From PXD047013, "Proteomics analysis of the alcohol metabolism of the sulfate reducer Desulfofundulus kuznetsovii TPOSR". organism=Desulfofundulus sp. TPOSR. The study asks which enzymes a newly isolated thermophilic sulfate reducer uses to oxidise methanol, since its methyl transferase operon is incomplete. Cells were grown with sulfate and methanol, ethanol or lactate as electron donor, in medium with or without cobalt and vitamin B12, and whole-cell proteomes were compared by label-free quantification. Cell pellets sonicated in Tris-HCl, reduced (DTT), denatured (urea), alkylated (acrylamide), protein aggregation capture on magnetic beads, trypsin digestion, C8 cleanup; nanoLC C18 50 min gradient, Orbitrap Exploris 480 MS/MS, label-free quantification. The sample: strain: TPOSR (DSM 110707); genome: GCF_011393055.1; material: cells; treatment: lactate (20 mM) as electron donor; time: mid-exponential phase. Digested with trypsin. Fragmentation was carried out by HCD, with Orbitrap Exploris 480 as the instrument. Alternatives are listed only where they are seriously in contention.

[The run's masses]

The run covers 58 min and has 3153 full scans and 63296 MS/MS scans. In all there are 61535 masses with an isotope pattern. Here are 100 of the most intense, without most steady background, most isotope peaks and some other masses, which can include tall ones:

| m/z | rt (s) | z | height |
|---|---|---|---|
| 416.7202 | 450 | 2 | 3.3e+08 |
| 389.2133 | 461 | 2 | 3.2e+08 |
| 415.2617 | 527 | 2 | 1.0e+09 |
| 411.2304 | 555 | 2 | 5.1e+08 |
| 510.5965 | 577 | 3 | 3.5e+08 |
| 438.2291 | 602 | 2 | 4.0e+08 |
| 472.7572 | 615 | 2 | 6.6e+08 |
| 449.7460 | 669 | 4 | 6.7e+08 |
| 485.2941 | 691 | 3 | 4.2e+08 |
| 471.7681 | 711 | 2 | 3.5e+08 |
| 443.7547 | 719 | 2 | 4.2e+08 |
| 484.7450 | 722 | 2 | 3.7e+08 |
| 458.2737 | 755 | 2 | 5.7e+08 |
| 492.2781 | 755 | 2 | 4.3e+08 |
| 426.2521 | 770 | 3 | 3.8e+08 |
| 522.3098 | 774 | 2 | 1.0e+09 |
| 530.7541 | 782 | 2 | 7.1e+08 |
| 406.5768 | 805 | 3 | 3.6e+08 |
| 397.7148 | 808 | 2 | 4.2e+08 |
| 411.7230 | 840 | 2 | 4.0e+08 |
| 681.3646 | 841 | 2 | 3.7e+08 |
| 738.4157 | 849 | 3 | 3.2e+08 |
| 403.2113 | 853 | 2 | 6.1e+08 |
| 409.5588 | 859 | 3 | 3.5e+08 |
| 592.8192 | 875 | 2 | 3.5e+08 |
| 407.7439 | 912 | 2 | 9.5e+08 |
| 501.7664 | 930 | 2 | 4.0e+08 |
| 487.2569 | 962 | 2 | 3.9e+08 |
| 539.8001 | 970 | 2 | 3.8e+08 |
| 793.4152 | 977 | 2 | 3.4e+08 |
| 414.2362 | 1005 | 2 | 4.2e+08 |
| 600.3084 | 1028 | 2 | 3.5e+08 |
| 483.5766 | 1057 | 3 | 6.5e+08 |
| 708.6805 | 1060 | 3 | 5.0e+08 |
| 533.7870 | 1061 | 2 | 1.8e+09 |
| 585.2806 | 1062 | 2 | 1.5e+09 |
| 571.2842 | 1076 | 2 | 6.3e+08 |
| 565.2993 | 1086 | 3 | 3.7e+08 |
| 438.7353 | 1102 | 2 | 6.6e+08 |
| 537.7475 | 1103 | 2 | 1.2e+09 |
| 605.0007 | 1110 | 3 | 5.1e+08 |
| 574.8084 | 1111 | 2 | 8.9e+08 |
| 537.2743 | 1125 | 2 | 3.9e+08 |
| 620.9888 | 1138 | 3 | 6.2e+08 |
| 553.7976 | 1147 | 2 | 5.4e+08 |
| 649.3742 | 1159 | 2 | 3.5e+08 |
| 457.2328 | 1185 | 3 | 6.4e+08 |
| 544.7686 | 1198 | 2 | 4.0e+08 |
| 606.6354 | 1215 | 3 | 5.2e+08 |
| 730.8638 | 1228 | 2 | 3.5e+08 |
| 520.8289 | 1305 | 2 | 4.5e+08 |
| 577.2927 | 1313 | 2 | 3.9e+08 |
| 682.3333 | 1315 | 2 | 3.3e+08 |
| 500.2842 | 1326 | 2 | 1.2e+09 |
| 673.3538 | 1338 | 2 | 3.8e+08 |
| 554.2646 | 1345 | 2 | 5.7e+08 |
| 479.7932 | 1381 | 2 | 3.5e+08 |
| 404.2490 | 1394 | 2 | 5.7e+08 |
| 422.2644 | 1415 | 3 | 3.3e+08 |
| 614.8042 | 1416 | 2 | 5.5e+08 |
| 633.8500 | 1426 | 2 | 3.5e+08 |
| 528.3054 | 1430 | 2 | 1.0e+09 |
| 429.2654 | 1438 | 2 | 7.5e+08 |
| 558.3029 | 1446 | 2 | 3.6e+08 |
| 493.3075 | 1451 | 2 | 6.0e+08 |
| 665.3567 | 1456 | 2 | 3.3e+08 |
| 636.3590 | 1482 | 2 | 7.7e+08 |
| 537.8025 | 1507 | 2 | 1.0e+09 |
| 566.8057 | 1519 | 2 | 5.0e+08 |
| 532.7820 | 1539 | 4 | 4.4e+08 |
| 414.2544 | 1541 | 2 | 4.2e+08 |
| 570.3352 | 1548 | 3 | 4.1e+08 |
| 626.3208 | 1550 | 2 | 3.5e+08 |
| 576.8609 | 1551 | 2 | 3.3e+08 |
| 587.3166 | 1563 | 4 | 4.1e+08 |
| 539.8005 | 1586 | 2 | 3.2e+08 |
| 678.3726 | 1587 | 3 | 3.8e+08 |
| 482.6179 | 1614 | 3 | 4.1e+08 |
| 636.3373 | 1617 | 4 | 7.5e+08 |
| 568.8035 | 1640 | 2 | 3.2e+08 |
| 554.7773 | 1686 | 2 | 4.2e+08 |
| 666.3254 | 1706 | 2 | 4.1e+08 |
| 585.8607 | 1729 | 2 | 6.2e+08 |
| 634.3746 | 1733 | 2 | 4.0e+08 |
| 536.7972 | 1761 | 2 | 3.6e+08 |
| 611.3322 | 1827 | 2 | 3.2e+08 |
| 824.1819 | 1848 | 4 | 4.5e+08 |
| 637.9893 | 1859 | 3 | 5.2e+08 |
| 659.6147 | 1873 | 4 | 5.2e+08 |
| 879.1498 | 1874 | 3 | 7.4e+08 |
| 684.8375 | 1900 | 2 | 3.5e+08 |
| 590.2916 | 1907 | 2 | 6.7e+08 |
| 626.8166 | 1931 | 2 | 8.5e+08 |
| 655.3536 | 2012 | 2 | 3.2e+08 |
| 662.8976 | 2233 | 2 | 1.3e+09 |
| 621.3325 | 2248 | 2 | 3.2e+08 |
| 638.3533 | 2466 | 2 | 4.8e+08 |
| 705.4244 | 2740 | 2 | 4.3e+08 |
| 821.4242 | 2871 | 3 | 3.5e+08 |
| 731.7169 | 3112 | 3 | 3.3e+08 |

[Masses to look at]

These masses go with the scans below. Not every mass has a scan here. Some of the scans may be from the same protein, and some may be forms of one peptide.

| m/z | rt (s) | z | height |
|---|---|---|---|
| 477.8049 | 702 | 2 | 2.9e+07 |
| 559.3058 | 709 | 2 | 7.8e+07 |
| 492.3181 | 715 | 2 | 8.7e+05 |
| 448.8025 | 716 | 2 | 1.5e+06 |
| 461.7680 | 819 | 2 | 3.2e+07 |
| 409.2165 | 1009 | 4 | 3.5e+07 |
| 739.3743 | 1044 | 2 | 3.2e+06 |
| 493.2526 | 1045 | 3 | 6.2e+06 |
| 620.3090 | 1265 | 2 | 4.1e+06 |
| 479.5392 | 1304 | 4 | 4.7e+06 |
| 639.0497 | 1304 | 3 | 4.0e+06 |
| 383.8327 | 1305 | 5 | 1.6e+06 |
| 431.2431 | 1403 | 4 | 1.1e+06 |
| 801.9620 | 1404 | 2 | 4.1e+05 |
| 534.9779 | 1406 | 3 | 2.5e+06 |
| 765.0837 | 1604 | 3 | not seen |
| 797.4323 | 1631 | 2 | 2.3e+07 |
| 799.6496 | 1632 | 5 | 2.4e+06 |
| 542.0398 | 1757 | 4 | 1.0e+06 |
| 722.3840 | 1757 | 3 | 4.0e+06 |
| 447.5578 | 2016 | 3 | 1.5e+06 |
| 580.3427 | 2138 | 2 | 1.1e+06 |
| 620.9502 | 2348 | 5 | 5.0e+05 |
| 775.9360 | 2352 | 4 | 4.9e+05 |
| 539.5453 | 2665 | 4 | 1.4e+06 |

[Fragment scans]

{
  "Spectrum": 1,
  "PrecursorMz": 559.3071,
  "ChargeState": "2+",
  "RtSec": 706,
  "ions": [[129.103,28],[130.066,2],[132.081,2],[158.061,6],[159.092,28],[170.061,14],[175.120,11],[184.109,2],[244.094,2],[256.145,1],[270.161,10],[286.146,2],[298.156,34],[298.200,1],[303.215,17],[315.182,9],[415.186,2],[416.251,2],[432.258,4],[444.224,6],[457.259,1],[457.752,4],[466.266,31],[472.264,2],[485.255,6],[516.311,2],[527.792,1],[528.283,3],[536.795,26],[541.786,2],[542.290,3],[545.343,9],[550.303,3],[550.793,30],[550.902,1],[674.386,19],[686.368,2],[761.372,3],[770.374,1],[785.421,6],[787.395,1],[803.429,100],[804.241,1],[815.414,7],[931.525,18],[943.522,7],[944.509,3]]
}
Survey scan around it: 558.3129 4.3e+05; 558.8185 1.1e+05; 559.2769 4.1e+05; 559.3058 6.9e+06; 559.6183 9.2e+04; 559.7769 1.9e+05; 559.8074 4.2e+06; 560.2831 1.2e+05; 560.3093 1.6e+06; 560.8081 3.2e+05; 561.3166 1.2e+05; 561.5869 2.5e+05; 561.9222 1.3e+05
First choice: WKEELEKR, probability 0.99
Protein: TRAP-type C4-dicarboxylate transport system, substrate-binding protein (SAMN02745219_00230, A0A1M6APT6, Desulfofundulus thermosubterraneus)
Fragment matches: 159.092 [immonium W] | 175.120 [y1] | 298.156 [b2-NH3] | 303.215 [y2] | 315.182 [b2] | 432.258 [y3] | 444.224 [b3] | 457.259 [y7-H2O 2+] | 457.752 [y7-NH3 2+] | 466.266 [y7 2+] | 545.343 [y4] | 550.303 [parent-H2O 2+] | 550.793 [parent-NH3 2+] | 674.386 [y5] | 785.421 [y6-H2O] | 803.429 [y6] | 931.525 [y7]

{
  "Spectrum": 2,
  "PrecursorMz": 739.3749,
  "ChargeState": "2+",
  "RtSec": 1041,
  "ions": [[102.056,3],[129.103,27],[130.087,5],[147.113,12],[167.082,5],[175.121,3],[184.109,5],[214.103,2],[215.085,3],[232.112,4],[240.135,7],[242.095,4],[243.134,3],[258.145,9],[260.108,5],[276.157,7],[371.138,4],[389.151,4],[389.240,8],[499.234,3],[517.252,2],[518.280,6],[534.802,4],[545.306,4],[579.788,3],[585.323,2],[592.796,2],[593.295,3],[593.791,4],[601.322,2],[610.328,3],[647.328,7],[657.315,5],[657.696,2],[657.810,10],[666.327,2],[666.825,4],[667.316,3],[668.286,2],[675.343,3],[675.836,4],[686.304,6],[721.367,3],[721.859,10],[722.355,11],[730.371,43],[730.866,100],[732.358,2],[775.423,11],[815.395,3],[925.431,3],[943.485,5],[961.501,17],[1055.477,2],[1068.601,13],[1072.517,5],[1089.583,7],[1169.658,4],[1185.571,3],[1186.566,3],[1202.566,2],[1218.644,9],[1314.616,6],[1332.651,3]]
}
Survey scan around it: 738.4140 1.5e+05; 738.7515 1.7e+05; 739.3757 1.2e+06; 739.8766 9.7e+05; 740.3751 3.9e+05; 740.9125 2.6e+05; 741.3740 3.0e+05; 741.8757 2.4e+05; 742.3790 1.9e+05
First choice: QMEKWKEELEK, probability 0.99
Protein: TRAP-type C4-dicarboxylate transport system, substrate-binding protein (SAMN02745219_00230, A0A1M6APT6, Desulfofundulus thermosubterraneus)
Fragment matches: 102.056 [immonium E] | 129.103 [y1-H2O] | 130.087 [y1-NH3] | 147.113 [y1] | 232.112 [a2] | 242.095 [b2-H2O] | 243.134 [EL internal] | 258.145 [y2-H2O] | 260.108 [b2] | 276.157 [y2] | 371.138 [b3-H2O] | 389.151 [b3] | 389.240 [y3] | 499.234 [b4-H2O] | 517.252 [b4] | 518.280 [y4] | 545.306 [y8 2+] | 592.796 [b9-H2O 2+] | 593.295 [b9-NH3 2+] | 593.791 [b9-NH3 2+ iso1] | 647.328 [y5] | 657.315 [b10-H2O 2+] | 657.810 [b10-NH3 2+] | 666.327 [b10 2+] | 666.825 [y10-NH3 2+] | 675.343 [y10 2+] | 686.304 [b5-NH3] | 730.371 [parent-H2O 2+] | 730.866 [parent-NH3 2+] | 775.423 [y6] | 943.485 [y7-H2O] | 961.501 [y7] | 1089.583 [y8] | 1185.571 [b9-NH3] | 1186.566 [b9-NH3 iso1] | 1218.644 [y9] | 1314.616 [b10-NH3] | 1332.651 [y10-NH3]

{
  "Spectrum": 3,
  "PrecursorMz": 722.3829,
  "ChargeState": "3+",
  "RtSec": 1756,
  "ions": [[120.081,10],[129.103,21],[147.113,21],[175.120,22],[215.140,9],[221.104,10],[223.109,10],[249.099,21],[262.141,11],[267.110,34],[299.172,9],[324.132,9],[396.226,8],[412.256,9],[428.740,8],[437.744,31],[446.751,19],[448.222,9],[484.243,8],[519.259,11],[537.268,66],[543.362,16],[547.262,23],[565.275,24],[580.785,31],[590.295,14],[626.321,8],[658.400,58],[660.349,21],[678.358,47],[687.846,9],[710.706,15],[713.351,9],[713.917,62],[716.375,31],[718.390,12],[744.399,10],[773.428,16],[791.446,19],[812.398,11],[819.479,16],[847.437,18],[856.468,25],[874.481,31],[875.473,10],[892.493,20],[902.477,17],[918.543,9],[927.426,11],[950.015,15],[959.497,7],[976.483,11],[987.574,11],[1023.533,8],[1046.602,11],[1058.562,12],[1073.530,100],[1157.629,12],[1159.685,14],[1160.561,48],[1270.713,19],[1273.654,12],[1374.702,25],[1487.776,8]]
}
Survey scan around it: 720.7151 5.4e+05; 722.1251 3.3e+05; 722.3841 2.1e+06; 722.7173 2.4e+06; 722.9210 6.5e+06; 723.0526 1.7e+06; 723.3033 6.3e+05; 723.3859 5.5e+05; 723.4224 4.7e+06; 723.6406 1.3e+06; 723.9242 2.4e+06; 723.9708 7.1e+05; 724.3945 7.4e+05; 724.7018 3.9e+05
First choice: EHGLQIITLSPEEKAAWDK, probability 0.99
Protein: TRAP-type C4-dicarboxylate transport system, substrate-binding protein (SAMN02745219_00230, A0A1M6APT6, Desulfofundulus thermosubterraneus)
Fragment matches: 129.103 [y1-H2O] | 147.113 [y1] | 215.140 [IT internal] | 249.099 [b2-H2O] | 262.141 [y2] | 267.110 [b2] | 299.172 [GLQ internal] | 324.132 [b3] | 396.226 [b7 2+] | 412.256 [GLQI internal] | 437.744 [b8-H2O 2+] | 446.751 [b8 2+] | 448.222 [y3] | 484.243 [PEEK internal] | 519.259 [y4] | 537.268 [y9 2+] | 547.262 [b5-H2O] | 565.275 [b5] | 580.785 [y10 2+] | 590.295 [y5] | 626.321 [PEEKAA internal] | 660.349 [b6-H2O] | 678.358 [b6] | 687.846 [y12 2+] | 716.375 [parent-H2O 3+] | 718.390 [y6] | 744.399 [y13 2+] | 773.428 [b7-H2O] | 791.446 [b7] | 847.437 [y7] | 874.481 [b8-H2O] | 875.473 [b8-NH3] | 892.493 [b8] | 950.015 [y17 2+] | 976.483 [y8] | 987.574 [b9-H2O] | 1073.530 [y9] | 1160.561 [y10] | 1273.654 [y11] | 1374.702 [y12] | 1487.776 [y13]
Probably mixed in: ERIQVFEGVVIR (2+), giving 175.120 [y1] | 543.362 [y5] | 819.479 [y7] | 902.477 [b7] | 918.543 [y8] | 959.497 [b8] | 1046.602 [y9] | 1058.562 [b9] | 1157.629 [b10] | 1159.685 [y10] | 1270.713 [b11]

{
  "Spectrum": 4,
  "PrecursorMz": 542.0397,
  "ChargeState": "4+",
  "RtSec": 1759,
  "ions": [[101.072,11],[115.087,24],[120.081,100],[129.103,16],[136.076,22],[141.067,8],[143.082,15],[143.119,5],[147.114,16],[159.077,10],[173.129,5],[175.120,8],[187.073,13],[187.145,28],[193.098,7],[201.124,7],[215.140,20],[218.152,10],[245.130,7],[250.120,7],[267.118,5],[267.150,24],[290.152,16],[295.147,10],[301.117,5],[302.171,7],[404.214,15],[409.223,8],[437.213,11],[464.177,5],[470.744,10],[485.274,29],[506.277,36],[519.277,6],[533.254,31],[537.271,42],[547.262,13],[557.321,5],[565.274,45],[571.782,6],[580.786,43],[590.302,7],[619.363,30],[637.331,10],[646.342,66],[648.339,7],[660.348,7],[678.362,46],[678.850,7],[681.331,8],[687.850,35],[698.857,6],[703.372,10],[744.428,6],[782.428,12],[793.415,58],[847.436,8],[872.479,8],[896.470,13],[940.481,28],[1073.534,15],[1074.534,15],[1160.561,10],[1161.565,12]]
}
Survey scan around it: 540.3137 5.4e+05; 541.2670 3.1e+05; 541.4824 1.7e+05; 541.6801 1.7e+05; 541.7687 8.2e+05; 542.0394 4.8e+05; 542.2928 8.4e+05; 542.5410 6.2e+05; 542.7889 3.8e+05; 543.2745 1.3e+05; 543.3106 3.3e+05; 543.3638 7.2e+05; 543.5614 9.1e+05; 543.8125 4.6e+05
Same neutral mass as scan 3, in a different charge state and at about the same time. Recurring here: that scan's y1, y5, y7, y9, y9 2+, y10, y10 2+ and y12 2+.
First choice: EHGLQIITLSPEEKAAWDK, probability 0.99
Protein: TRAP-type C4-dicarboxylate transport system, substrate-binding protein (SAMN02745219_00230, A0A1M6APT6, Desulfofundulus thermosubterraneus)
Fragment matches: 101.072 [immonium Q] | 129.103 [y1-H2O] | 147.114 [y1] | 302.171 [TLS internal] | 409.223 [a4] | 437.213 [b4] | 537.271 [y9 2+] | 547.262 [b5-H2O] | 565.274 [b5] | 571.782 [y10-H2O 2+] | 580.786 [y10 2+] | 590.302 [y5] | 637.331 [y11 2+] | 660.348 [b6-H2O] | 678.362 [b6] | 678.850 [y12-H2O 2+] | 687.850 [y12 2+] | 847.436 [y7] | 1073.534 [y9] | 1074.534 [y9 iso1] | 1160.561 [y10] | 1161.565 [y10 iso1]
Probably mixed in: GENYLSIMR (2+), giving 175.120 [y1] | 187.073 [b2] | 301.117 [b3] | 506.277 [y4] | 619.363 [y5] | 782.428 [y6] | 896.470 [y7]

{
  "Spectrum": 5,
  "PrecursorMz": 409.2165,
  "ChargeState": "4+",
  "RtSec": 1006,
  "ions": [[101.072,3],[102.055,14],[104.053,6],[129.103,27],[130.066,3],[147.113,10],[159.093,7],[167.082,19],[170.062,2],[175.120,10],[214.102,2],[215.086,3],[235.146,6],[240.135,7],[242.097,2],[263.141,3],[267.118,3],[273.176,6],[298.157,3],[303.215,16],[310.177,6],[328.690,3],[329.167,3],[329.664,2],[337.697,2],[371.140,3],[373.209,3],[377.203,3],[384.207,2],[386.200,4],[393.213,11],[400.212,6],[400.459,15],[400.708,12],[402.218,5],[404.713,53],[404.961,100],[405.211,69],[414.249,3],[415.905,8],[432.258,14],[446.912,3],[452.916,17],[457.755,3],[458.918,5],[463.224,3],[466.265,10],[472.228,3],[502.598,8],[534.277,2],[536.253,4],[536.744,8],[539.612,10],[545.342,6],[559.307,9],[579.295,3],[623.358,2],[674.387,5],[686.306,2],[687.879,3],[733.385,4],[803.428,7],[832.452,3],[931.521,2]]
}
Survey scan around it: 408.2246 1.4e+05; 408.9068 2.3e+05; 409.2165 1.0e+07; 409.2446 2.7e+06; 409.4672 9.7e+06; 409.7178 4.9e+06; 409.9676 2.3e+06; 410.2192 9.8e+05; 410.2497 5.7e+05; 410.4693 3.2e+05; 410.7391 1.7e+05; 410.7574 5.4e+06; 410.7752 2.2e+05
Relative to scan 2, this peptide measures about 156.10 Da heavier. Moved by the same mass: that scan's y1 to 303.215 (y2 here), y2 to 432.258 (y3 here), y3 to 545.342 (y4 here), y4 to 674.387 (y5 here), y5 to 803.428 (y6 here).
First choice: QMEKWKEELEKR, probability 0.99
Protein: TRAP-type C4-dicarboxylate transport system, substrate-binding protein (SAMN02745219_00230, A0A1M6APT6, Desulfofundulus thermosubterraneus)
Fragment matches: 101.072 [a1] | 102.055 [immonium E] | 104.053 [immonium M] | 159.093 [immonium W] | 175.120 [y1] | 242.097 [b2-H2O] | 273.176 [y4 2+] | 303.215 [y2] | 328.690 [y5-H2O 2+] | 337.697 [y5 2+] | 371.140 [b3-H2O] | 373.209 [y8 3+] | 377.203 [y11 4+] | 393.213 [y6-H2O 2+] | 402.218 [y6 2+] | 404.713 [parent-H2O 4+] | 404.961 [parent-NH3 4+] | 405.211 [parent-NH3 4+ iso1] | 414.249 [y3-H2O] | 415.905 [y9 3+] | 432.258 [y3] | 457.755 [y7-NH3 2+] | 458.918 [y10 3+] | 466.265 [y7 2+] | 472.228 [b7-NH3 2+] | 502.598 [y11 3+] | 536.253 [b8-H2O 2+] | 536.744 [b8-NH3 2+] | 545.342 [y4] | 559.307 [y8 2+] | 623.358 [y9 2+] | 674.387 [y5] | 686.306 [b5-NH3] | 687.879 [y10 2+] | 803.428 [y6] | 931.521 [y7]

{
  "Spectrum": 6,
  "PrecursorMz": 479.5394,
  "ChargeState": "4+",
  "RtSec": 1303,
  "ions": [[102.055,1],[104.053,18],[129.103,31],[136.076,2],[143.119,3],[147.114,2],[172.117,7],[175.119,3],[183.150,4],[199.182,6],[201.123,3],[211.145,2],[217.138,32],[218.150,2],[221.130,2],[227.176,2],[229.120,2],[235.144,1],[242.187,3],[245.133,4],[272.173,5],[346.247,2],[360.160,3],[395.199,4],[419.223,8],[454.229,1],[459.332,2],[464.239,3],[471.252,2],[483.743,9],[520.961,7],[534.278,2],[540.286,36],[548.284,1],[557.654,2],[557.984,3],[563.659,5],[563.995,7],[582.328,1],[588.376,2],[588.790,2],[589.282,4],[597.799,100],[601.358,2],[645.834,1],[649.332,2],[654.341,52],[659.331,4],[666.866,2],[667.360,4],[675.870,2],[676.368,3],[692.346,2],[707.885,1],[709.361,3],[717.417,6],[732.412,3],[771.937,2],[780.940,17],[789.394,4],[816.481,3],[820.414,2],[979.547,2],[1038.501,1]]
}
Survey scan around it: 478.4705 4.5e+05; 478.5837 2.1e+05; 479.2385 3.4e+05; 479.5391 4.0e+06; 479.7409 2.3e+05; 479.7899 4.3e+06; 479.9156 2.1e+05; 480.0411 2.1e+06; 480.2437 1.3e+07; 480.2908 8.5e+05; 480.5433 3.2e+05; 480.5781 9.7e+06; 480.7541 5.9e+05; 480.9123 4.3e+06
First choice: ILKPIQDKYVEELKAK, probability 0.99
Protein: TRAP-type C4-dicarboxylate transport system, substrate-binding protein (SAMN02745219_00230, A0A1M6APT6, Desulfofundulus thermosubterraneus)
Fragment matches: 102.055 [immonium E] | 129.103 [y1-H2O] | 136.076 [immonium Y] | 147.114 [y1] | 199.182 [a2] | 201.123 [y2-NH3] | 218.150 [y2] | 227.176 [b2] | 346.247 [y3] | 459.332 [y4] | 520.961 [y13 3+] | 563.659 [y14 3+] | 563.995 [y14 3+ iso1] | 588.376 [y5] | 601.358 [y15 3+] | 666.866 [y11-H2O 2+] | 667.360 [y11-NH3 2+] | 675.870 [y11 2+] | 676.368 [y11 2+ iso1] | 717.417 [y6] | 732.412 [y12 2+] | 771.937 [y13-H2O 2+] | 780.940 [y13 2+] | 816.481 [y7] | 979.547 [y8]

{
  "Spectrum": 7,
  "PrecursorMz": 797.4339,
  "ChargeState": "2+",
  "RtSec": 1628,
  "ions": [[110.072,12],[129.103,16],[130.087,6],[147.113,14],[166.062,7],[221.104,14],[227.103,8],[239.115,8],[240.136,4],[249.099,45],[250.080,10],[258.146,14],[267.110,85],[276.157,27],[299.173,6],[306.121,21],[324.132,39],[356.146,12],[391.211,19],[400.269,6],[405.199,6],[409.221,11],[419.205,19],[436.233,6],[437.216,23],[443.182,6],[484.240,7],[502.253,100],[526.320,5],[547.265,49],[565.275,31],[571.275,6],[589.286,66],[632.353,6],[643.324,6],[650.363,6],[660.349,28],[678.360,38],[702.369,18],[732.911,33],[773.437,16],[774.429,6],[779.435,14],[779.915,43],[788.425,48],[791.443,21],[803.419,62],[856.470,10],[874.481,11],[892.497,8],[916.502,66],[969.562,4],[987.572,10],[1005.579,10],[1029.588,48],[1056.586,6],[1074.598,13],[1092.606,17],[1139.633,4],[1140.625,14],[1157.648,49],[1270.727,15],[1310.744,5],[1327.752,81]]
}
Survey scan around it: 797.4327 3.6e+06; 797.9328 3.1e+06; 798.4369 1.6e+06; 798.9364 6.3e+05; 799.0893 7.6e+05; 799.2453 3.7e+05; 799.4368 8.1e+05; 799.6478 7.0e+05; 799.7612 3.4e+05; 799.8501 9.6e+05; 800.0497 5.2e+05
Compared with scan 3, this peptide measures about 571.27 Da lighter. The peaks in common include scan 3's b2, b3, b5, b6, b7, b8 and y1. Moved by the same mass: that scan's y7 to 276.157 (y2 here), y8 to 405.199 (y3 here), y9 to 502.253 (y4 here), y10 to 589.286 (y5 here), y11 to 702.369 (y6 here).
First choice: EHGLQIITLSPEEK, probability 0.99
Protein: TRAP-type C4-dicarboxylate transport system, substrate-binding protein (SAMN02745219_00230, A0A1M6APT6, Desulfofundulus thermosubterraneus)
Fragment matches: 110.072 [immonium H] | 129.103 [y1-H2O] | 130.087 [y1-NH3] | 147.113 [y1] | 227.103 [PE internal] | 239.115 [a2] | 249.099 [b2-H2O] | 258.146 [y2-H2O] | 267.110 [b2] | 276.157 [y2] | 299.173 [GLQ internal] | 306.121 [b3-H2O] | 324.132 [b3] | 356.146 [PEE internal] | 405.199 [y3] | 409.221 [a4] | 419.205 [b4-H2O] | 436.233 [HGLQ internal] | 437.216 [b4] | 443.182 [SPEE internal] | 484.240 [y4-H2O] | 502.253 [y4] | 547.265 [b5-H2O] | 565.275 [b5] | 571.275 [y5-H2O] | 589.286 [y5] | 650.363 [a6] | 660.349 [b6-H2O] | 678.360 [b6] | 702.369 [y6] | 732.911 [y13 2+] | 773.437 [b7-H2O] | 788.425 [parent-H2O 2+] | 791.443 [b7] | 803.419 [y7] | 874.481 [b8-H2O] | 892.497 [b8] | 916.502 [y8] | 987.572 [b9-H2O] | 1005.579 [b9] | 1029.588 [y9] | 1074.598 [b10-H2O] | 1092.606 [b10] | 1139.633 [y10-H2O] | 1140.625 [y10-NH3] | 1157.648 [y10] | 1270.727 [y11] | 1327.752 [y12]

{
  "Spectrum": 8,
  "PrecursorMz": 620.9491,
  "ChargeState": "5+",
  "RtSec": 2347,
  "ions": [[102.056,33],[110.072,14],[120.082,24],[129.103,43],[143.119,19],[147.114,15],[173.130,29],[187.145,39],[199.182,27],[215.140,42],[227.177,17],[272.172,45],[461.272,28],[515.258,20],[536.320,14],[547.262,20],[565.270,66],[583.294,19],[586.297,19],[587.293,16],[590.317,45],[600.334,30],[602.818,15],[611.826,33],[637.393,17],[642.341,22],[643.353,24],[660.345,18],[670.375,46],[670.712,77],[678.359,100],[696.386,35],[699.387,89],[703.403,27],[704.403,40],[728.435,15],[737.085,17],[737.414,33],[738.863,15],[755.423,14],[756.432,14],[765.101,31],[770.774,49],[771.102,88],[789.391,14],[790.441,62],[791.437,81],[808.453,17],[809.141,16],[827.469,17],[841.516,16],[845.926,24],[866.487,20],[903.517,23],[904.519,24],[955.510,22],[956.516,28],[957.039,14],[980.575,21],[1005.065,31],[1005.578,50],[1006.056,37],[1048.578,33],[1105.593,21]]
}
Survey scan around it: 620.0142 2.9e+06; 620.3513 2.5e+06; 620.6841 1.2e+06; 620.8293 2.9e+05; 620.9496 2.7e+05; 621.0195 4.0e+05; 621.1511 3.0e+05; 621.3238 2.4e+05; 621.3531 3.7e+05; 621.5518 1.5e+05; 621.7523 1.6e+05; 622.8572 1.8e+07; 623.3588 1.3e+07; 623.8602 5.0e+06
Relative to scan 4, this peptide measures about 935.58 Da heavier. The peaks in common include scan 4's b5, b6 and y1. Moved by the same mass, divided by the ion's charge: that scan's y9 2+ to 1005.065 (y17 2+ here), y10 2+ to 1048.578 (y18 2+ here).
First choice: EHGLQIITLSPEEKAAWDKILKPIQDK, probability 0.90
Protein: TRAP-type C4-dicarboxylate transport system, substrate-binding protein (SAMN02745219_00230, A0A1M6APT6, Desulfofundulus thermosubterraneus)
Fragment matches: 102.056 [a1] | 110.072 [immonium H] | 129.103 [y1-H2O] | 147.114 [y1] | 547.262 [b5-H2O] | 565.270 [b5] | 600.334 [y5] | 660.345 [b6-H2O] | 670.375 [y17 3+] | 670.712 [y17 3+ iso1] | 678.359 [b6] | 699.387 [y18 3+] | 728.435 [y6] | 737.085 [y19 3+] | 737.414 [y19 3+ iso1] | 770.774 [y20 3+] | 771.102 [y20 3+ iso1] | 791.437 [b7] | 808.453 [y21 3+] | 841.516 [y7] | 904.519 [b24 3+] | 956.516 [y16 2+] | 1005.065 [y17 2+] | 1005.578 [b9] | 1048.578 [y18 2+]
Probably mixed in: LIDQTAIAELSLESAGVK (3+), giving 227.177 [b2] | 461.272 [y5] | 590.317 [y6] | 703.403 [y7] | 903.517 [y9] | 955.510 [b9]

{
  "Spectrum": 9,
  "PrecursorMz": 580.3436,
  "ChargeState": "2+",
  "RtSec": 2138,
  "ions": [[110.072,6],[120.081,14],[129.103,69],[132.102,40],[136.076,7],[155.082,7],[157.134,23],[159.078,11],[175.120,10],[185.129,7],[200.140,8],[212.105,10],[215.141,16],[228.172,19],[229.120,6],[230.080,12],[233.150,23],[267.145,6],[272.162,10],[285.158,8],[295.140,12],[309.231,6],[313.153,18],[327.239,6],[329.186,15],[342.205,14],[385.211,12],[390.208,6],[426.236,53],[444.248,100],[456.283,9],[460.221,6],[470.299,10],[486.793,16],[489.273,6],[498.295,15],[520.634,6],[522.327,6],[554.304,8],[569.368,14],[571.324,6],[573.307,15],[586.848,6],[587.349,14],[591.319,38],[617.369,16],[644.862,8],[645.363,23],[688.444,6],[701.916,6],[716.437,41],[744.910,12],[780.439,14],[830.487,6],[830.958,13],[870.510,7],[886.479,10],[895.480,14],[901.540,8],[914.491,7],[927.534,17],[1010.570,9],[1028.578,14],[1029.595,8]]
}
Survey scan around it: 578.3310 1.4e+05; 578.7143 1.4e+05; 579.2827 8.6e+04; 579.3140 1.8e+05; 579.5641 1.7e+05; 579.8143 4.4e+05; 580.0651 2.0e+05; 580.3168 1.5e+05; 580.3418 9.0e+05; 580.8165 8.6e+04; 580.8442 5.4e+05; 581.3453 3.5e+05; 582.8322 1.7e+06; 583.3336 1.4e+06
First choice: VKVELFPGGTL, probability 0.99
Protein: TRAP-type C4-dicarboxylate transport system, substrate-binding protein (SAMN02745219_00230, A0A1M6APT6, Desulfofundulus thermosubterraneus)
Fragment matches: 120.081 [immonium F] | 132.102 [y1] | 155.082 [PG internal] | 159.078 [GT internal] | 212.105 [PGG internal] | 215.141 [y2-H2O] | 228.172 [b2] | 229.120 [VE internal] | 233.150 [y2] | 272.162 [y3-H2O] | 309.231 [b3-H2O] | 313.153 [PGGT internal] | 327.239 [b3] | 329.186 [y4-H2O] | 342.205 [VEL internal] | 426.236 [y5-H2O] | 444.248 [y5] | 456.283 [b4] | 470.299 [KVEL internal] | 489.273 [VELF internal] | 569.368 [b5] | 573.307 [y6-H2O] | 591.319 [y6] | 688.444 [a6] | 716.437 [b6] | 870.510 [b8] | 914.491 [y9-H2O] | 927.534 [b9] | 1010.570 [b10-H2O] | 1028.578 [b10]

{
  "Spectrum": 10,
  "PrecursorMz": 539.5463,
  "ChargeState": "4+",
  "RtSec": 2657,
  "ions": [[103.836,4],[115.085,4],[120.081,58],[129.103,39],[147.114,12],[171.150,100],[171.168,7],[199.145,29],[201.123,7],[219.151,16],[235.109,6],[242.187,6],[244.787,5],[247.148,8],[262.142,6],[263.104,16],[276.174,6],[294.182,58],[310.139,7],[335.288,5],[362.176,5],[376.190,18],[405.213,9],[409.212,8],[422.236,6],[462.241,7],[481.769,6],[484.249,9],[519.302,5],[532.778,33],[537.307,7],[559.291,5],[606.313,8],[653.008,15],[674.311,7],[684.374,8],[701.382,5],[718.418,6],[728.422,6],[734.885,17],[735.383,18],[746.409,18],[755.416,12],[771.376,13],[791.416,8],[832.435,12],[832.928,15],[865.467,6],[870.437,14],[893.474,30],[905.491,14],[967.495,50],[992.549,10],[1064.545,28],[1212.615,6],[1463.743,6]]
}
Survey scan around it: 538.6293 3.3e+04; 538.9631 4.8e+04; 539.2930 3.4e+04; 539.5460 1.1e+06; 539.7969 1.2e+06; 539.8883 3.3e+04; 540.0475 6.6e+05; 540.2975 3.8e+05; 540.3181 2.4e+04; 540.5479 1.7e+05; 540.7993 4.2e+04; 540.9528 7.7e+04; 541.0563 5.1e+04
First choice: VVFDLIKEFPPDAFKDFK, probability 0.99
Protein: TRAP-type C4-dicarboxylate transport system, substrate-binding protein (SAMN02745219_00230, A0A1M6APT6, Desulfofundulus thermosubterraneus)
Fragment matches: 120.081 [immonium F] | 129.103 [y1-H2O] | 147.114 [y1] | 171.150 [a2] | 199.145 [b2] | 219.151 [VF-CO internal] | 235.109 [FD-CO internal] | 242.187 [IK internal] | 247.148 [VF internal] | 263.104 [FD internal] | 276.174 [y2-H2O] | 294.182 [y2] | 362.176 [VFD internal] | 376.190 [FDL internal] | 405.213 [KEF internal] | 409.212 [y3] | 462.241 [DAFK internal] | 484.249 [y8 2+] | 519.302 [y4-H2O] | 532.778 [y9 2+] | 537.307 [y4] | 559.291 [PDAFK internal] | 606.313 [y10 2+] | 653.008 [y16 3+] | 684.374 [y5] | 734.885 [y12 2+] | 735.383 [y12 2+ iso1] | 755.416 [y6] | 791.416 [y13 2+] | 865.467 [b15-NH3 2+] | 870.437 [y7] | 905.491 [y15 2+] | 967.495 [y8] | 1064.545 [y9]

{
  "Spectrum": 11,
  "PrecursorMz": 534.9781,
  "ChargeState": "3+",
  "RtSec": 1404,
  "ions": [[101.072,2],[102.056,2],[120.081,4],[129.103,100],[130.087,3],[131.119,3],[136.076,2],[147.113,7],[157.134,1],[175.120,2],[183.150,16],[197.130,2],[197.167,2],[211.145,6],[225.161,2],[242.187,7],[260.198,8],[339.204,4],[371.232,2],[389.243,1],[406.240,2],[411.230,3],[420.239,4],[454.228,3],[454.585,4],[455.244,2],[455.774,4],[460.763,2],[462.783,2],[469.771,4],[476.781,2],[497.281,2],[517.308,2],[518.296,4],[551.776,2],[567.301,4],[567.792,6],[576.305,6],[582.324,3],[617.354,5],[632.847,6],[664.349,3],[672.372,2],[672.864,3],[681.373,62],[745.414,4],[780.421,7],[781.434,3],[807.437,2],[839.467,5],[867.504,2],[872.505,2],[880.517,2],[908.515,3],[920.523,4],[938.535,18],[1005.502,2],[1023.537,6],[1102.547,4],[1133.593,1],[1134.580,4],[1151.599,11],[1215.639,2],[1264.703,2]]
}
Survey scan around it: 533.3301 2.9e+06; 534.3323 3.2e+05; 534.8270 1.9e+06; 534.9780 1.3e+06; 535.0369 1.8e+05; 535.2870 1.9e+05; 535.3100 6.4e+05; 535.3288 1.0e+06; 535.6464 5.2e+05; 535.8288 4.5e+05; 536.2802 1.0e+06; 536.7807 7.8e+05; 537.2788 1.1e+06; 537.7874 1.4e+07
Relative to scan 6, the neutral mass is about 312.22 Da lighter. Recurring here: scan 6's y1. Shifted by that mass, divided by the ion's charge: that scan's y12 2+ to 576.305 (y9 2+ here), y15 3+ to 497.281 (y12 3+ here).
First choice: LKPIQDKYVEELK, probability 0.99
Protein: TRAP-type C4-dicarboxylate transport system, substrate-binding protein (SAMN02745219_00230, A0A1M6APT6, Desulfofundulus thermosubterraneus)
Fragment matches: 101.072 [immonium Q] | 102.056 [immonium E] | 129.103 [y1-H2O] | 130.087 [y1-NH3] | 136.076 [immonium Y] | 147.113 [y1] | 183.150 [PI-CO internal] | 211.145 [PI internal] | 225.161 [b2-NH3] | 242.187 [b2] | 260.198 [y2] | 339.204 [b6-H2O 2+] | 371.232 [y3-H2O] | 389.243 [y3] | 454.585 [y11 3+] | 497.281 [y12 3+] | 567.301 [y9-H2O 2+] | 567.792 [y9-NH3 2+] | 576.305 [y9 2+] | 582.324 [PIQDK internal] | 617.354 [y5] | 632.847 [y10 2+] | 672.372 [b11 2+] | 672.864 [y11-NH3 2+] | 681.373 [y11 2+] | 745.414 [y12 2+] | 780.421 [y6] | 908.515 [y7] | 1023.537 [y8] | 1133.593 [y9-H2O] | 1134.580 [y9-NH3] | 1151.599 [y9] | 1264.703 [y10]

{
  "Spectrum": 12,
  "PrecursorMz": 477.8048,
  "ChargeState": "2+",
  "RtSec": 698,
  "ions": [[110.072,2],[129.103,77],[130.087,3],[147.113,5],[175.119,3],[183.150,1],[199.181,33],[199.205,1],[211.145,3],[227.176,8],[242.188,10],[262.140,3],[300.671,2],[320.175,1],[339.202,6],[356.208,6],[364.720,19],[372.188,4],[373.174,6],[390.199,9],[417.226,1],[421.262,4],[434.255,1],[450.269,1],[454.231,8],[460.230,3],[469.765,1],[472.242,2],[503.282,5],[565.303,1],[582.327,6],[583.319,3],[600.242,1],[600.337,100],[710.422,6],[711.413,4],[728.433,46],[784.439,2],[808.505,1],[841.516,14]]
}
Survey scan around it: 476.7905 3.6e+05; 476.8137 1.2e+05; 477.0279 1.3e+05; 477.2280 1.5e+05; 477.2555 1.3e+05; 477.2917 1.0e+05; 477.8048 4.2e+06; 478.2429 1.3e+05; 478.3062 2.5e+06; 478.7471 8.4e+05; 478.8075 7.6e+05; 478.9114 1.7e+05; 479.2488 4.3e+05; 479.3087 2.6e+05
Compared with scan 6, this peptide measures about 960.53 Da lighter. The peaks in common include that scan's b2 and y1. Moved by the same mass, divided by the ion's charge: scan 6's y13 2+ to 300.671 (y5 2+ here).
First choice: ILKPIQDK, probability 0.99
Protein: TRAP-type C4-dicarboxylate transport system, substrate-binding protein (SAMN02745219_00230, A0A1M6APT6, Desulfofundulus thermosubterraneus)
Fragment matches: 129.103 [y1-H2O] | 130.087 [y1-NH3] | 147.113 [y1] | 183.150 [PI-CO internal] | 199.181 [a2] | 211.145 [PI internal] | 227.176 [b2] | 242.188 [LK internal] | 262.140 [y2] | 300.671 [y5 2+] | 339.202 [PIQ internal] | 356.208 [y6-NH3 2+] | 364.720 [y6 2+] | 372.188 [y3-H2O] | 373.174 [y3-NH3] | 390.199 [y3] | 421.262 [y7 2+] | 454.231 [PIQD internal] | 503.282 [y4] | 582.327 [y5-H2O] | 600.337 [y5] | 710.422 [y6-H2O] | 728.433 [y6] | 841.516 [y7]

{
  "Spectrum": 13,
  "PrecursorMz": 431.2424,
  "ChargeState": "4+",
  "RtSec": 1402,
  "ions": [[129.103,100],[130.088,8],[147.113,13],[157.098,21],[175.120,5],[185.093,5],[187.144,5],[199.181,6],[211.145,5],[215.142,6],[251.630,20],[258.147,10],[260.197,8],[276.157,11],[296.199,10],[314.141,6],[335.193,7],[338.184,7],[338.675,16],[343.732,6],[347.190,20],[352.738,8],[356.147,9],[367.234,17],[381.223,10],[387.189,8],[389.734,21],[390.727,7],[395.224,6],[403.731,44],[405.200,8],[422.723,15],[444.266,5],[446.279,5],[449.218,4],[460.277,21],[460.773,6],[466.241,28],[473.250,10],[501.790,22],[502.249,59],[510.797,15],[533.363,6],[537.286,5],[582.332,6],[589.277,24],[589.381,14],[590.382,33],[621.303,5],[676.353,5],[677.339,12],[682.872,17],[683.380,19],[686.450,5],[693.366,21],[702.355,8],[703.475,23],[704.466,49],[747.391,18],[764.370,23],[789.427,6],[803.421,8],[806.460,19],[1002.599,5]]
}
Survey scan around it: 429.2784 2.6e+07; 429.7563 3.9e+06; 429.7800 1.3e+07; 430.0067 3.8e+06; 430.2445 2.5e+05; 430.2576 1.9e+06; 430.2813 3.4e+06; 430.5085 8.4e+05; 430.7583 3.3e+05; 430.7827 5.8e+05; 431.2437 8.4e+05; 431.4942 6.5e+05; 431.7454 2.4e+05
Relative to scan 7, this peptide measures about 128.09 Da heavier. The peaks in common include that scan's y1, y2, y3, y4, y5, y6 and y7. Moved by the same mass: scan 7's b5 to 693.366 (b6 here), b6 to 806.460 (b7 here).
First choice: KEHGLQIITLSPEEK, probability 0.99
Protein: TRAP-type C4-dicarboxylate transport system, substrate-binding protein (SAMN02745219_00230, A0A1M6APT6, Desulfofundulus thermosubterraneus)
Fragment matches: 129.103 [y1-H2O] | 130.088 [y1-NH3] | 147.113 [y1] | 251.630 [y4 2+] | 258.147 [b2] | 276.157 [y2] | 338.184 [b6-H2O 2+] | 338.675 [b6-NH3 2+] | 347.190 [b6 2+] | 356.147 [PEE internal] | 387.189 [y3-H2O] | 395.224 [b7-NH3 2+] | 403.731 [b7 2+] | 405.200 [y3] | 460.277 [b8 2+] | 501.790 [b9-H2O 2+] | 502.249 [y4] | 510.797 [b9 2+] | 589.277 [y5] | 676.353 [b6-NH3] | 693.366 [b6] | 702.355 [y6] | 789.427 [b7-NH3] | 803.421 [y7] | 806.460 [b7]

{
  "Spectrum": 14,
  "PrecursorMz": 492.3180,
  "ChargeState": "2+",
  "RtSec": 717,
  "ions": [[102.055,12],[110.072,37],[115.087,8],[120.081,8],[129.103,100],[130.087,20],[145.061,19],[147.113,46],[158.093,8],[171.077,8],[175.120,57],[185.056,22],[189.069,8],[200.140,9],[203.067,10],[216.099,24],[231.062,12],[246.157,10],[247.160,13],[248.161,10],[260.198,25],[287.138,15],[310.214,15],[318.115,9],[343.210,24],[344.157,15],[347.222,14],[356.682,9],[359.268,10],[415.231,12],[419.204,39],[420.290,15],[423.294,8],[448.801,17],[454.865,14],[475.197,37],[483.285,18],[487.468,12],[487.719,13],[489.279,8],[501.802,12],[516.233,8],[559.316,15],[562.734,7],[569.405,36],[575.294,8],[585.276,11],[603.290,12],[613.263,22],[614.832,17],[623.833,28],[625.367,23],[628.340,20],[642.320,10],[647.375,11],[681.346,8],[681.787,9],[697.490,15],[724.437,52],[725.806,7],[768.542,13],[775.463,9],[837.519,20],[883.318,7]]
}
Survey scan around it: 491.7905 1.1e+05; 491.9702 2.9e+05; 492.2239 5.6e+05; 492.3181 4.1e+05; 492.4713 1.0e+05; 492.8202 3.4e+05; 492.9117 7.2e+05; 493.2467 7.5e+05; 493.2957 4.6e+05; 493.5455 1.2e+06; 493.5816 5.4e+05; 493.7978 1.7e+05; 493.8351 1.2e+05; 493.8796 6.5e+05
First choice: SGAAKPIVLK, probability 0.99
Protein: TRAP-type C4-dicarboxylate transport system, substrate-binding protein (SAMN02745219_00230, A0A1M6APT6, Desulfofundulus thermosubterraneus)
Fragment matches: 129.103 [y1-H2O] | 130.087 [y1-NH3] | 145.061 [b2] | 147.113 [y1] | 216.099 [b3] | 260.198 [y2] | 287.138 [b4] | 310.214 [PIV internal] | 359.268 [y3] | 415.231 [b5] | 420.290 [y8 2+] | 448.801 [y9 2+] | 569.405 [y5] | 625.367 [b7] | 697.490 [y6] | 724.437 [b8] | 768.542 [y7] | 837.519 [b9]

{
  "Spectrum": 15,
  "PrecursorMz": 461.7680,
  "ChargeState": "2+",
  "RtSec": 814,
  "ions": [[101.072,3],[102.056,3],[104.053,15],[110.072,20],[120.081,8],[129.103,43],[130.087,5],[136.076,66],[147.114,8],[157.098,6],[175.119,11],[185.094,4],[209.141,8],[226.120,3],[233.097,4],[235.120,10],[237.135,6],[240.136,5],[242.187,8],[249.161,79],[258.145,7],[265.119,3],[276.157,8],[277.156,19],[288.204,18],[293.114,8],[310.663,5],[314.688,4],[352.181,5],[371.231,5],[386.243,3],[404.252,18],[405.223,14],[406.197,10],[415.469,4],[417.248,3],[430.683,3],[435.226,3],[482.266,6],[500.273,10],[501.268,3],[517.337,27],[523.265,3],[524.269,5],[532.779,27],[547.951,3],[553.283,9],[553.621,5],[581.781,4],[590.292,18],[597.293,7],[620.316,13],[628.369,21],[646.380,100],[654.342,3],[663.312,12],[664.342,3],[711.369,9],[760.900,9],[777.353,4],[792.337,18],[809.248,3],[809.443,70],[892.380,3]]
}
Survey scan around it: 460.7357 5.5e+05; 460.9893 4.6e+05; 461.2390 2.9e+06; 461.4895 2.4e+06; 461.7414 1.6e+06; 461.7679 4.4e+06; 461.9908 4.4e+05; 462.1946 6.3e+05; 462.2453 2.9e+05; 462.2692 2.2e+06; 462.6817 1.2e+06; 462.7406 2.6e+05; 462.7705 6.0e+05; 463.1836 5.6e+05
First choice: LYELKEK, probability 0.99
Protein: TRAP-type C4-dicarboxylate transport system, substrate-binding protein (SAMN02745219_00230, A0A1M6APT6, Desulfofundulus thermosubterraneus)
Fragment matches: 102.056 [immonium E] | 129.103 [y1-H2O] | 130.087 [y1-NH3] | 136.076 [immonium Y] | 147.114 [y1] | 242.187 [LK internal] | 249.161 [a2] | 258.145 [y2-H2O] | 265.119 [YE-CO internal] | 276.157 [y2] | 277.156 [b2] | 293.114 [YE internal] | 314.688 [y5-H2O 2+] | 371.231 [ELK internal] | 386.243 [y3-H2O] | 404.252 [y3] | 405.223 [y6 2+] | 406.197 [b3] | 500.273 [ELKE internal] | 501.268 [b4-H2O] | 517.337 [y4] | 628.369 [y5-H2O] | 646.380 [y5] | 809.443 [y6]

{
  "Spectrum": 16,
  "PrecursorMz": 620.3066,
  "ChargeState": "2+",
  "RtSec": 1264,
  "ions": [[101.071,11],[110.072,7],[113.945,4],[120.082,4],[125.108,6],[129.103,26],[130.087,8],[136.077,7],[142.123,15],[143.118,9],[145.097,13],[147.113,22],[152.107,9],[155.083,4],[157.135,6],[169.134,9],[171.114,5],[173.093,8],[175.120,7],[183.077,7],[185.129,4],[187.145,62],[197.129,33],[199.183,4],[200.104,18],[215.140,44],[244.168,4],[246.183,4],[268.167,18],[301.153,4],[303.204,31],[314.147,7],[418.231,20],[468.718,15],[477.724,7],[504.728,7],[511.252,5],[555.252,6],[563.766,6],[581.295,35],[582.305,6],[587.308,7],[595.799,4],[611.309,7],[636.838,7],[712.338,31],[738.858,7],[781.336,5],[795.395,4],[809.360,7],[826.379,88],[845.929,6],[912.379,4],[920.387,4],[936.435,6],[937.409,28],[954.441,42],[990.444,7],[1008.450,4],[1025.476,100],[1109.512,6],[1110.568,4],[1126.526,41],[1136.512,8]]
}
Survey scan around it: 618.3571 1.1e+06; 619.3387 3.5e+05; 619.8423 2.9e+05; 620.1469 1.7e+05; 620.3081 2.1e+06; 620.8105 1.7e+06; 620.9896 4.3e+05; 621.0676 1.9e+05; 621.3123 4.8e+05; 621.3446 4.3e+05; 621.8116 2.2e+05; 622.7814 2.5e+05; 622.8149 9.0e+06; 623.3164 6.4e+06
First choice: LTAQNMYDGVK, probability 0.99
Protein: TRAP-type C4-dicarboxylate transport system, substrate-binding protein (SAMN02745219_00230, A0A1M6APT6, Desulfofundulus thermosubterraneus)
Fragment matches: 101.071 [immonium Q] | 129.103 [y1-H2O] | 130.087 [y1-NH3] | 136.077 [immonium Y] | 145.097 [TA-CO internal] | 147.113 [y1] | 155.083 [TA-H2O internal] | 173.093 [TA internal] | 187.145 [a2] | 197.129 [b2-H2O] | 200.104 [AQ internal] | 215.140 [b2] | 246.183 [y2] | 268.167 [b3-H2O] | 301.153 [TAQ internal] | 303.204 [y3] | 314.147 [AQN internal] | 418.231 [y4] | 468.718 [y8-H2O 2+] | 477.724 [y8 2+] | 504.728 [y9-NH3 2+] | 511.252 [b5-NH3] | 555.252 [y10-NH3 2+] | 563.766 [y10 2+] | 581.295 [y5] | 611.309 [parent-H2O 2+] | 712.338 [y6] | 809.360 [y7-NH3] | 826.379 [y7] | 920.387 [b8-NH3] | 936.435 [y8-H2O] | 937.409 [b8] | 954.441 [y8] | 1008.450 [y9-NH3] | 1025.476 [y9] | 1126.526 [y10]

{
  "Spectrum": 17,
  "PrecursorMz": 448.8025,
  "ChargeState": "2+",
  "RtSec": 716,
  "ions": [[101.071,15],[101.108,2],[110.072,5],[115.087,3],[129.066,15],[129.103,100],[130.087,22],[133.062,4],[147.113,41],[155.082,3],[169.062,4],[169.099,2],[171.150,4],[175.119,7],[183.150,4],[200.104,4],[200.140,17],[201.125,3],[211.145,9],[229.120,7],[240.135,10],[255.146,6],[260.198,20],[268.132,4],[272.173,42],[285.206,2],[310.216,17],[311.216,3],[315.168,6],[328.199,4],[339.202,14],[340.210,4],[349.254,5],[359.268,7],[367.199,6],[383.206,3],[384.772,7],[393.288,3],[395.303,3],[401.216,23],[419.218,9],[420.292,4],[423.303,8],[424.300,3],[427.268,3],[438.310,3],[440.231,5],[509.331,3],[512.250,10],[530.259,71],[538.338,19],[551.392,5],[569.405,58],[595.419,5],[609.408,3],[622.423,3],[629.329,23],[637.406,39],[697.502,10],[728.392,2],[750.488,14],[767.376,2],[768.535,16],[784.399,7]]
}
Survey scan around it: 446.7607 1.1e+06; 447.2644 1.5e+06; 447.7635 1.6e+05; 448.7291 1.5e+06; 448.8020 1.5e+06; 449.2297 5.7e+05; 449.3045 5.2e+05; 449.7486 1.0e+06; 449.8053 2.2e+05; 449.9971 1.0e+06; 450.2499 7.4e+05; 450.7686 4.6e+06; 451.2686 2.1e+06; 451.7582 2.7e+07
Relative to scan 14, this peptide measures about 87.03 Da lighter. The two peak together, so the shorter may have broken off the longer in the ion source. The peaks in common include that scan's y1, y2, y3, y5, y6, y7 and y8 2+. Moved by the same mass: scan 14's b3 to 129.066 (b2 here), b4 to 200.104 (b3 here), b5 to 328.199 (b4 here), b7 to 538.338 (b6 here), b8 to 637.406 (b7 here).
First choice: GAAKPIVLK, probability 0.99
Protein: TRAP-type C4-dicarboxylate transport system, substrate-binding protein (SAMN02745219_00230, A0A1M6APT6, Desulfofundulus thermosubterraneus)
Fragment matches: 101.071 [a2] | 101.108 [immonium K] | 129.066 [b2] | 129.103 [y1-H2O] | 130.087 [y1-NH3] | 147.113 [y1] | 200.104 [b3] | 260.198 [y2] | 285.206 [y5 2+] | 310.216 [PIV internal] | 328.199 [b4] | 349.254 [y6 2+] | 359.268 [y3] | 384.772 [y7 2+] | 420.292 [y8 2+] | 438.310 [KPIV internal] | 538.338 [b6] | 569.405 [y5] | 609.408 [a7] | 637.406 [b7] | 697.502 [y6] | 750.488 [b8] | 768.535 [y7]

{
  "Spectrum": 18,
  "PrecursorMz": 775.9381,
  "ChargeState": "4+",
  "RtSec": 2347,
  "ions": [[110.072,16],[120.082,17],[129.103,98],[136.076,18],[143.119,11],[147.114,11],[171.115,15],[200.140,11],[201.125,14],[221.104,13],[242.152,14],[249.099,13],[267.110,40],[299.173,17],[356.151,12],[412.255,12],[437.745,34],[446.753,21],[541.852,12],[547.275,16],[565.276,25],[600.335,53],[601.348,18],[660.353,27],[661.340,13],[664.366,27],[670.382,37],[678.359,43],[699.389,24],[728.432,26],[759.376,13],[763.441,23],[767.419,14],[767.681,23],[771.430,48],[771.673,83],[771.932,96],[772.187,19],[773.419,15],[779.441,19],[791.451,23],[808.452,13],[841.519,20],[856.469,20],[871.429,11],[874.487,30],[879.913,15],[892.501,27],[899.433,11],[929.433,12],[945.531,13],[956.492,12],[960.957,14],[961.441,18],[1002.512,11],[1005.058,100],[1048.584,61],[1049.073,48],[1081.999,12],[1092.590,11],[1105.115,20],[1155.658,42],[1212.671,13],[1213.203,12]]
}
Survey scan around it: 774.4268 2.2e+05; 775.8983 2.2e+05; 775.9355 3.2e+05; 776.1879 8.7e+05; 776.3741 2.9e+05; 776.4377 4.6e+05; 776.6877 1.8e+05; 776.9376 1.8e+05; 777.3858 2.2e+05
The same neutral mass as scan 8, in a different charge state and at about the same time. Shared peaks include scan 8's y5, y6, y7, y17 2+, y17 3+, y18 2+, y18 3+ and y21 3+.
First choice: EHGLQIITLSPEEKAAWDKILKPIQDK, probability 0.99
Protein: TRAP-type C4-dicarboxylate transport system, substrate-binding protein (SAMN02745219_00230, A0A1M6APT6, Desulfofundulus thermosubterraneus)
Fragment matches: 110.072 [immonium H] | 129.103 [y1-H2O] | 143.119 [GL-CO internal] | 147.114 [y1] | 171.115 [GL internal] | 200.140 [KA internal] | 201.125 [LS internal] | 242.152 [LQ internal] | 249.099 [b2-H2O] | 267.110 [b2] | 299.173 [GLQ internal] | 412.255 [y7-H2O 2+] | 437.745 [b8-H2O 2+] | 446.753 [b8 2+] | 541.852 [y9 2+] | 565.276 [b5] | 600.335 [y5] | 660.353 [b6-H2O] | 661.340 [b6-NH3] | 670.382 [y17 3+] | 678.359 [b6] | 699.389 [y18 3+] | 728.432 [y6] | 763.441 [y13 2+] | 771.430 [parent-H2O 4+] | 771.673 [parent-NH3 4+] | 773.419 [b7-H2O] | 791.451 [b7] | 808.452 [y21 3+] | 841.519 [y7] | 874.487 [b8-H2O] | 892.501 [b8] | 945.531 [y25 3+] | 1005.058 [y17 2+] | 1048.584 [y18 2+] | 1092.590 [b10] | 1105.115 [y19 2+] | 1155.658 [y20 2+]

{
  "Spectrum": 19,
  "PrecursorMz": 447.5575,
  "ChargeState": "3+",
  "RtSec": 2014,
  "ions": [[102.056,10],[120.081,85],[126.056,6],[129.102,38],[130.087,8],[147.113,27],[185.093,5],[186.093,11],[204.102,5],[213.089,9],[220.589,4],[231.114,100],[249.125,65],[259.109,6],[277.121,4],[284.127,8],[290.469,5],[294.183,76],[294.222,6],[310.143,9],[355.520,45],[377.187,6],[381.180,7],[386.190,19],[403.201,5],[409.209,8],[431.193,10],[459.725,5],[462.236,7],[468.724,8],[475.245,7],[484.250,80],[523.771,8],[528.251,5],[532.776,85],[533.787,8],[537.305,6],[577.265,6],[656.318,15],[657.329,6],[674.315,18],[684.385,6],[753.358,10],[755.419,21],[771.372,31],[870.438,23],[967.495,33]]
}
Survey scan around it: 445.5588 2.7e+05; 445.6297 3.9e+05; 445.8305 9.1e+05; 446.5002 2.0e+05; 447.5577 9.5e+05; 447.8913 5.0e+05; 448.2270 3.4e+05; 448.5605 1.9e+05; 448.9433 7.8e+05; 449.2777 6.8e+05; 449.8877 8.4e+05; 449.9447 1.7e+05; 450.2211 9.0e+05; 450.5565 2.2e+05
Relative to scan 10, the neutral mass is about 814.51 Da lighter. The peaks in common include that scan's y2, y3, y4, y6, y7, y8, y8 2+ and y9 2+.
First choice: EFPPDAFKDFK, probability 0.99
Protein: TRAP-type C4-dicarboxylate transport system, substrate-binding protein (SAMN02745219_00230, A0A1M6APT6, Desulfofundulus thermosubterraneus)
Fragment matches: 102.056 [a1] | 120.081 [immonium F] | 129.102 [y1-H2O] | 130.087 [y1-NH3] | 147.113 [y1] | 185.093 [PD-CO internal] | 213.089 [PD internal] | 249.125 [a2] | 259.109 [b2-H2O] | 277.121 [b2] | 284.127 [PDA internal] | 294.183 [y2] | 310.143 [PPD internal] | 355.520 [y9 3+] | 381.180 [PPDA internal] | 409.209 [y3] | 431.193 [PDAF internal] | 462.236 [DAFK internal] | 475.245 [y8-H2O 2+] | 484.250 [y8 2+] | 523.771 [y9-H2O 2+] | 528.251 [PPDAF internal] | 532.776 [y9 2+] | 537.305 [y4] | 674.315 [PDAFKD internal] | 755.419 [y6] | 870.438 [y7] | 967.495 [y8]

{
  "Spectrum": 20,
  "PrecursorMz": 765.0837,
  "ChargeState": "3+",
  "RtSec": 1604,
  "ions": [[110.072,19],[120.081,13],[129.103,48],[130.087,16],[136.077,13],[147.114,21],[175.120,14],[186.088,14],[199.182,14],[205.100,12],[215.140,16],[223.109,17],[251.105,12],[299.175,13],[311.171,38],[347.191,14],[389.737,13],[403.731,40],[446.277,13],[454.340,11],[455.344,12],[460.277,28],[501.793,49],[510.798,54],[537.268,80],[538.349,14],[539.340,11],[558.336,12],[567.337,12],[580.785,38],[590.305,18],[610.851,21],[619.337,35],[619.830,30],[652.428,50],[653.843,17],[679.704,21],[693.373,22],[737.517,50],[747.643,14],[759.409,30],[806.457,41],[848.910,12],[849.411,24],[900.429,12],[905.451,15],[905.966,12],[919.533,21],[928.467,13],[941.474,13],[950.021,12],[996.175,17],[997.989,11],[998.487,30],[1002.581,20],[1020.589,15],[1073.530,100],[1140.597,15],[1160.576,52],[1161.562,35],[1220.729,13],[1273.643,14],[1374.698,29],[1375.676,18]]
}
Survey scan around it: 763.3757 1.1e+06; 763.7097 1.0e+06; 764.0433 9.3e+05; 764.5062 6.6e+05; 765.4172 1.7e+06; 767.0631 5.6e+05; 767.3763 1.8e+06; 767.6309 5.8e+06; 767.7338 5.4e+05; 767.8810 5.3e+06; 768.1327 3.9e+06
Compared with scan 4, the neutral mass is about 128.10 Da heavier. Recurring here: scan 4's y1, y9, y9 2+, y10 and y10 2+. Moved by the same mass: scan 4's b5 to 693.373 (b6 here), b6 to 806.457 (b7 here).
First choice: KEHGLQIITLSPEEKAAWDK, probability 0.90
Protein: TRAP-type C4-dicarboxylate transport system, substrate-binding protein (SAMN02745219_00230, A0A1M6APT6, Desulfofundulus thermosubterraneus)
Fragment matches: 110.072 [immonium H] | 129.103 [y1-H2O] | 130.087 [y1-NH3] | 147.114 [y1] | 215.140 [IT internal] | 299.175 [GLQ internal] | 347.191 [b6 2+] | 403.731 [b7 2+] | 460.277 [b8 2+] | 501.793 [b9-H2O 2+] | 510.798 [b9 2+] | 537.268 [y9 2+] | 558.336 [b10-H2O 2+] | 567.337 [b10 2+] | 580.785 [y10 2+] | 610.851 [b11 2+] | 693.373 [b6] | 759.409 [parent-NH3 3+] | 806.457 [b7] | 919.533 [b8] | 950.021 [y17 2+] | 1002.581 [b9-H2O] | 1020.589 [b9] | 1073.530 [y9] | 1160.576 [y10] | 1273.643 [y11] | 1374.698 [y12]

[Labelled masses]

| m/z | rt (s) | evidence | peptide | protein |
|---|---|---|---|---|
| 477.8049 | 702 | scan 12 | ILKPIQDK | TRAP-type C4-dicarboxylate transport system, substrate-binding protein (A0A1M6APT6) |
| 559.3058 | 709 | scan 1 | WKEELEKR | TRAP-type C4-dicarboxylate transport system, substrate-binding protein (A0A1M6APT6) |
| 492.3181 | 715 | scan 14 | SGAAKPIVLK | TRAP-type C4-dicarboxylate transport system, substrate-binding protein (A0A1M6APT6) |
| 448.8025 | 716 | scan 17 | GAAKPIVLK | TRAP-type C4-dicarboxylate transport system, substrate-binding protein (A0A1M6APT6) |
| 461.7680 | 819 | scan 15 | LYELKEK | TRAP-type C4-dicarboxylate transport system, substrate-binding protein (A0A1M6APT6) |
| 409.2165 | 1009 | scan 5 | QMEKWKEELEKR | TRAP-type C4-dicarboxylate transport system, substrate-binding protein (A0A1M6APT6) |
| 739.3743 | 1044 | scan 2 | QMEKWKEELEK | TRAP-type C4-dicarboxylate transport system, substrate-binding protein (A0A1M6APT6) |
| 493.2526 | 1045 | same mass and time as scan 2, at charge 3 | QMEKWKEELEK | TRAP-type C4-dicarboxylate transport system, substrate-binding protein (A0A1M6APT6) |
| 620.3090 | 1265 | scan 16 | LTAQNMYDGVK | TRAP-type C4-dicarboxylate transport system, substrate-binding protein (A0A1M6APT6) |
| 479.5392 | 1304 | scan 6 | ILKPIQDKYVEELKAK | TRAP-type C4-dicarboxylate transport system, substrate-binding protein (A0A1M6APT6) |
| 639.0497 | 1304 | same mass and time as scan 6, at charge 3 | ILKPIQDKYVEELKAK | TRAP-type C4-dicarboxylate transport system, substrate-binding protein (A0A1M6APT6) |
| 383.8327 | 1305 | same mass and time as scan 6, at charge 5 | ILKPIQDKYVEELKAK | TRAP-type C4-dicarboxylate transport system, substrate-binding protein (A0A1M6APT6) |
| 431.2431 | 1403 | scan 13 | KEHGLQIITLSPEEK | TRAP-type C4-dicarboxylate transport system, substrate-binding protein (A0A1M6APT6) |
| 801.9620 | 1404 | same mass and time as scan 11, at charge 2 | LKPIQDKYVEELK | TRAP-type C4-dicarboxylate transport system, substrate-binding protein (A0A1M6APT6) |
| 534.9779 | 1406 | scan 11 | LKPIQDKYVEELK | TRAP-type C4-dicarboxylate transport system, substrate-binding protein (A0A1M6APT6) |
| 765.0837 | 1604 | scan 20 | KEHGLQIITLSPEEKAAWDK | TRAP-type C4-dicarboxylate transport system, substrate-binding protein (A0A1M6APT6) |
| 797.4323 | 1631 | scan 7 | EHGLQIITLSPEEK | TRAP-type C4-dicarboxylate transport system, substrate-binding protein (A0A1M6APT6) |
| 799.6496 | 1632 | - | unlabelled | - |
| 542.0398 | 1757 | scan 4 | EHGLQIITLSPEEKAAWDK | TRAP-type C4-dicarboxylate transport system, substrate-binding protein (A0A1M6APT6) |
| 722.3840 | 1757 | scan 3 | EHGLQIITLSPEEKAAWDK | TRAP-type C4-dicarboxylate transport system, substrate-binding protein (A0A1M6APT6) |
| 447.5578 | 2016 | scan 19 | EFPPDAFKDFK | TRAP-type C4-dicarboxylate transport system, substrate-binding protein (A0A1M6APT6) |
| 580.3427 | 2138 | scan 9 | VKVELFPGGTL | TRAP-type C4-dicarboxylate transport system, substrate-binding protein (A0A1M6APT6) |
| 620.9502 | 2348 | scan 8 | EHGLQIITLSPEEKAAWDKILKPIQDK | TRAP-type C4-dicarboxylate transport system, substrate-binding protein (A0A1M6APT6) |
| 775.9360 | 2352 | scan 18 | EHGLQIITLSPEEKAAWDKILKPIQDK | TRAP-type C4-dicarboxylate transport system, substrate-binding protein (A0A1M6APT6) |
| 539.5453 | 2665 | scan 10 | VVFDLIKEFPPDAFKDFK | TRAP-type C4-dicarboxylate transport system, substrate-binding protein (A0A1M6APT6) |

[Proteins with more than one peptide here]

- Scans 1, 2, 3, 4, 5, 6, 7, 8, 9, 10, 11, 12, 13, 14, 15, 16, 17, 18, 19 and 20: 18 peptides of TRAP-type C4-dicarboxylate transport system, substrate-binding protein (SAMN02745219_00230, A0A1M6APT6, Desulfofundulus thermosubterraneus). These scans cover residues 37-46, 60-71, 76-97, 136-153, 296-331 and 342-348 of its 352 residues.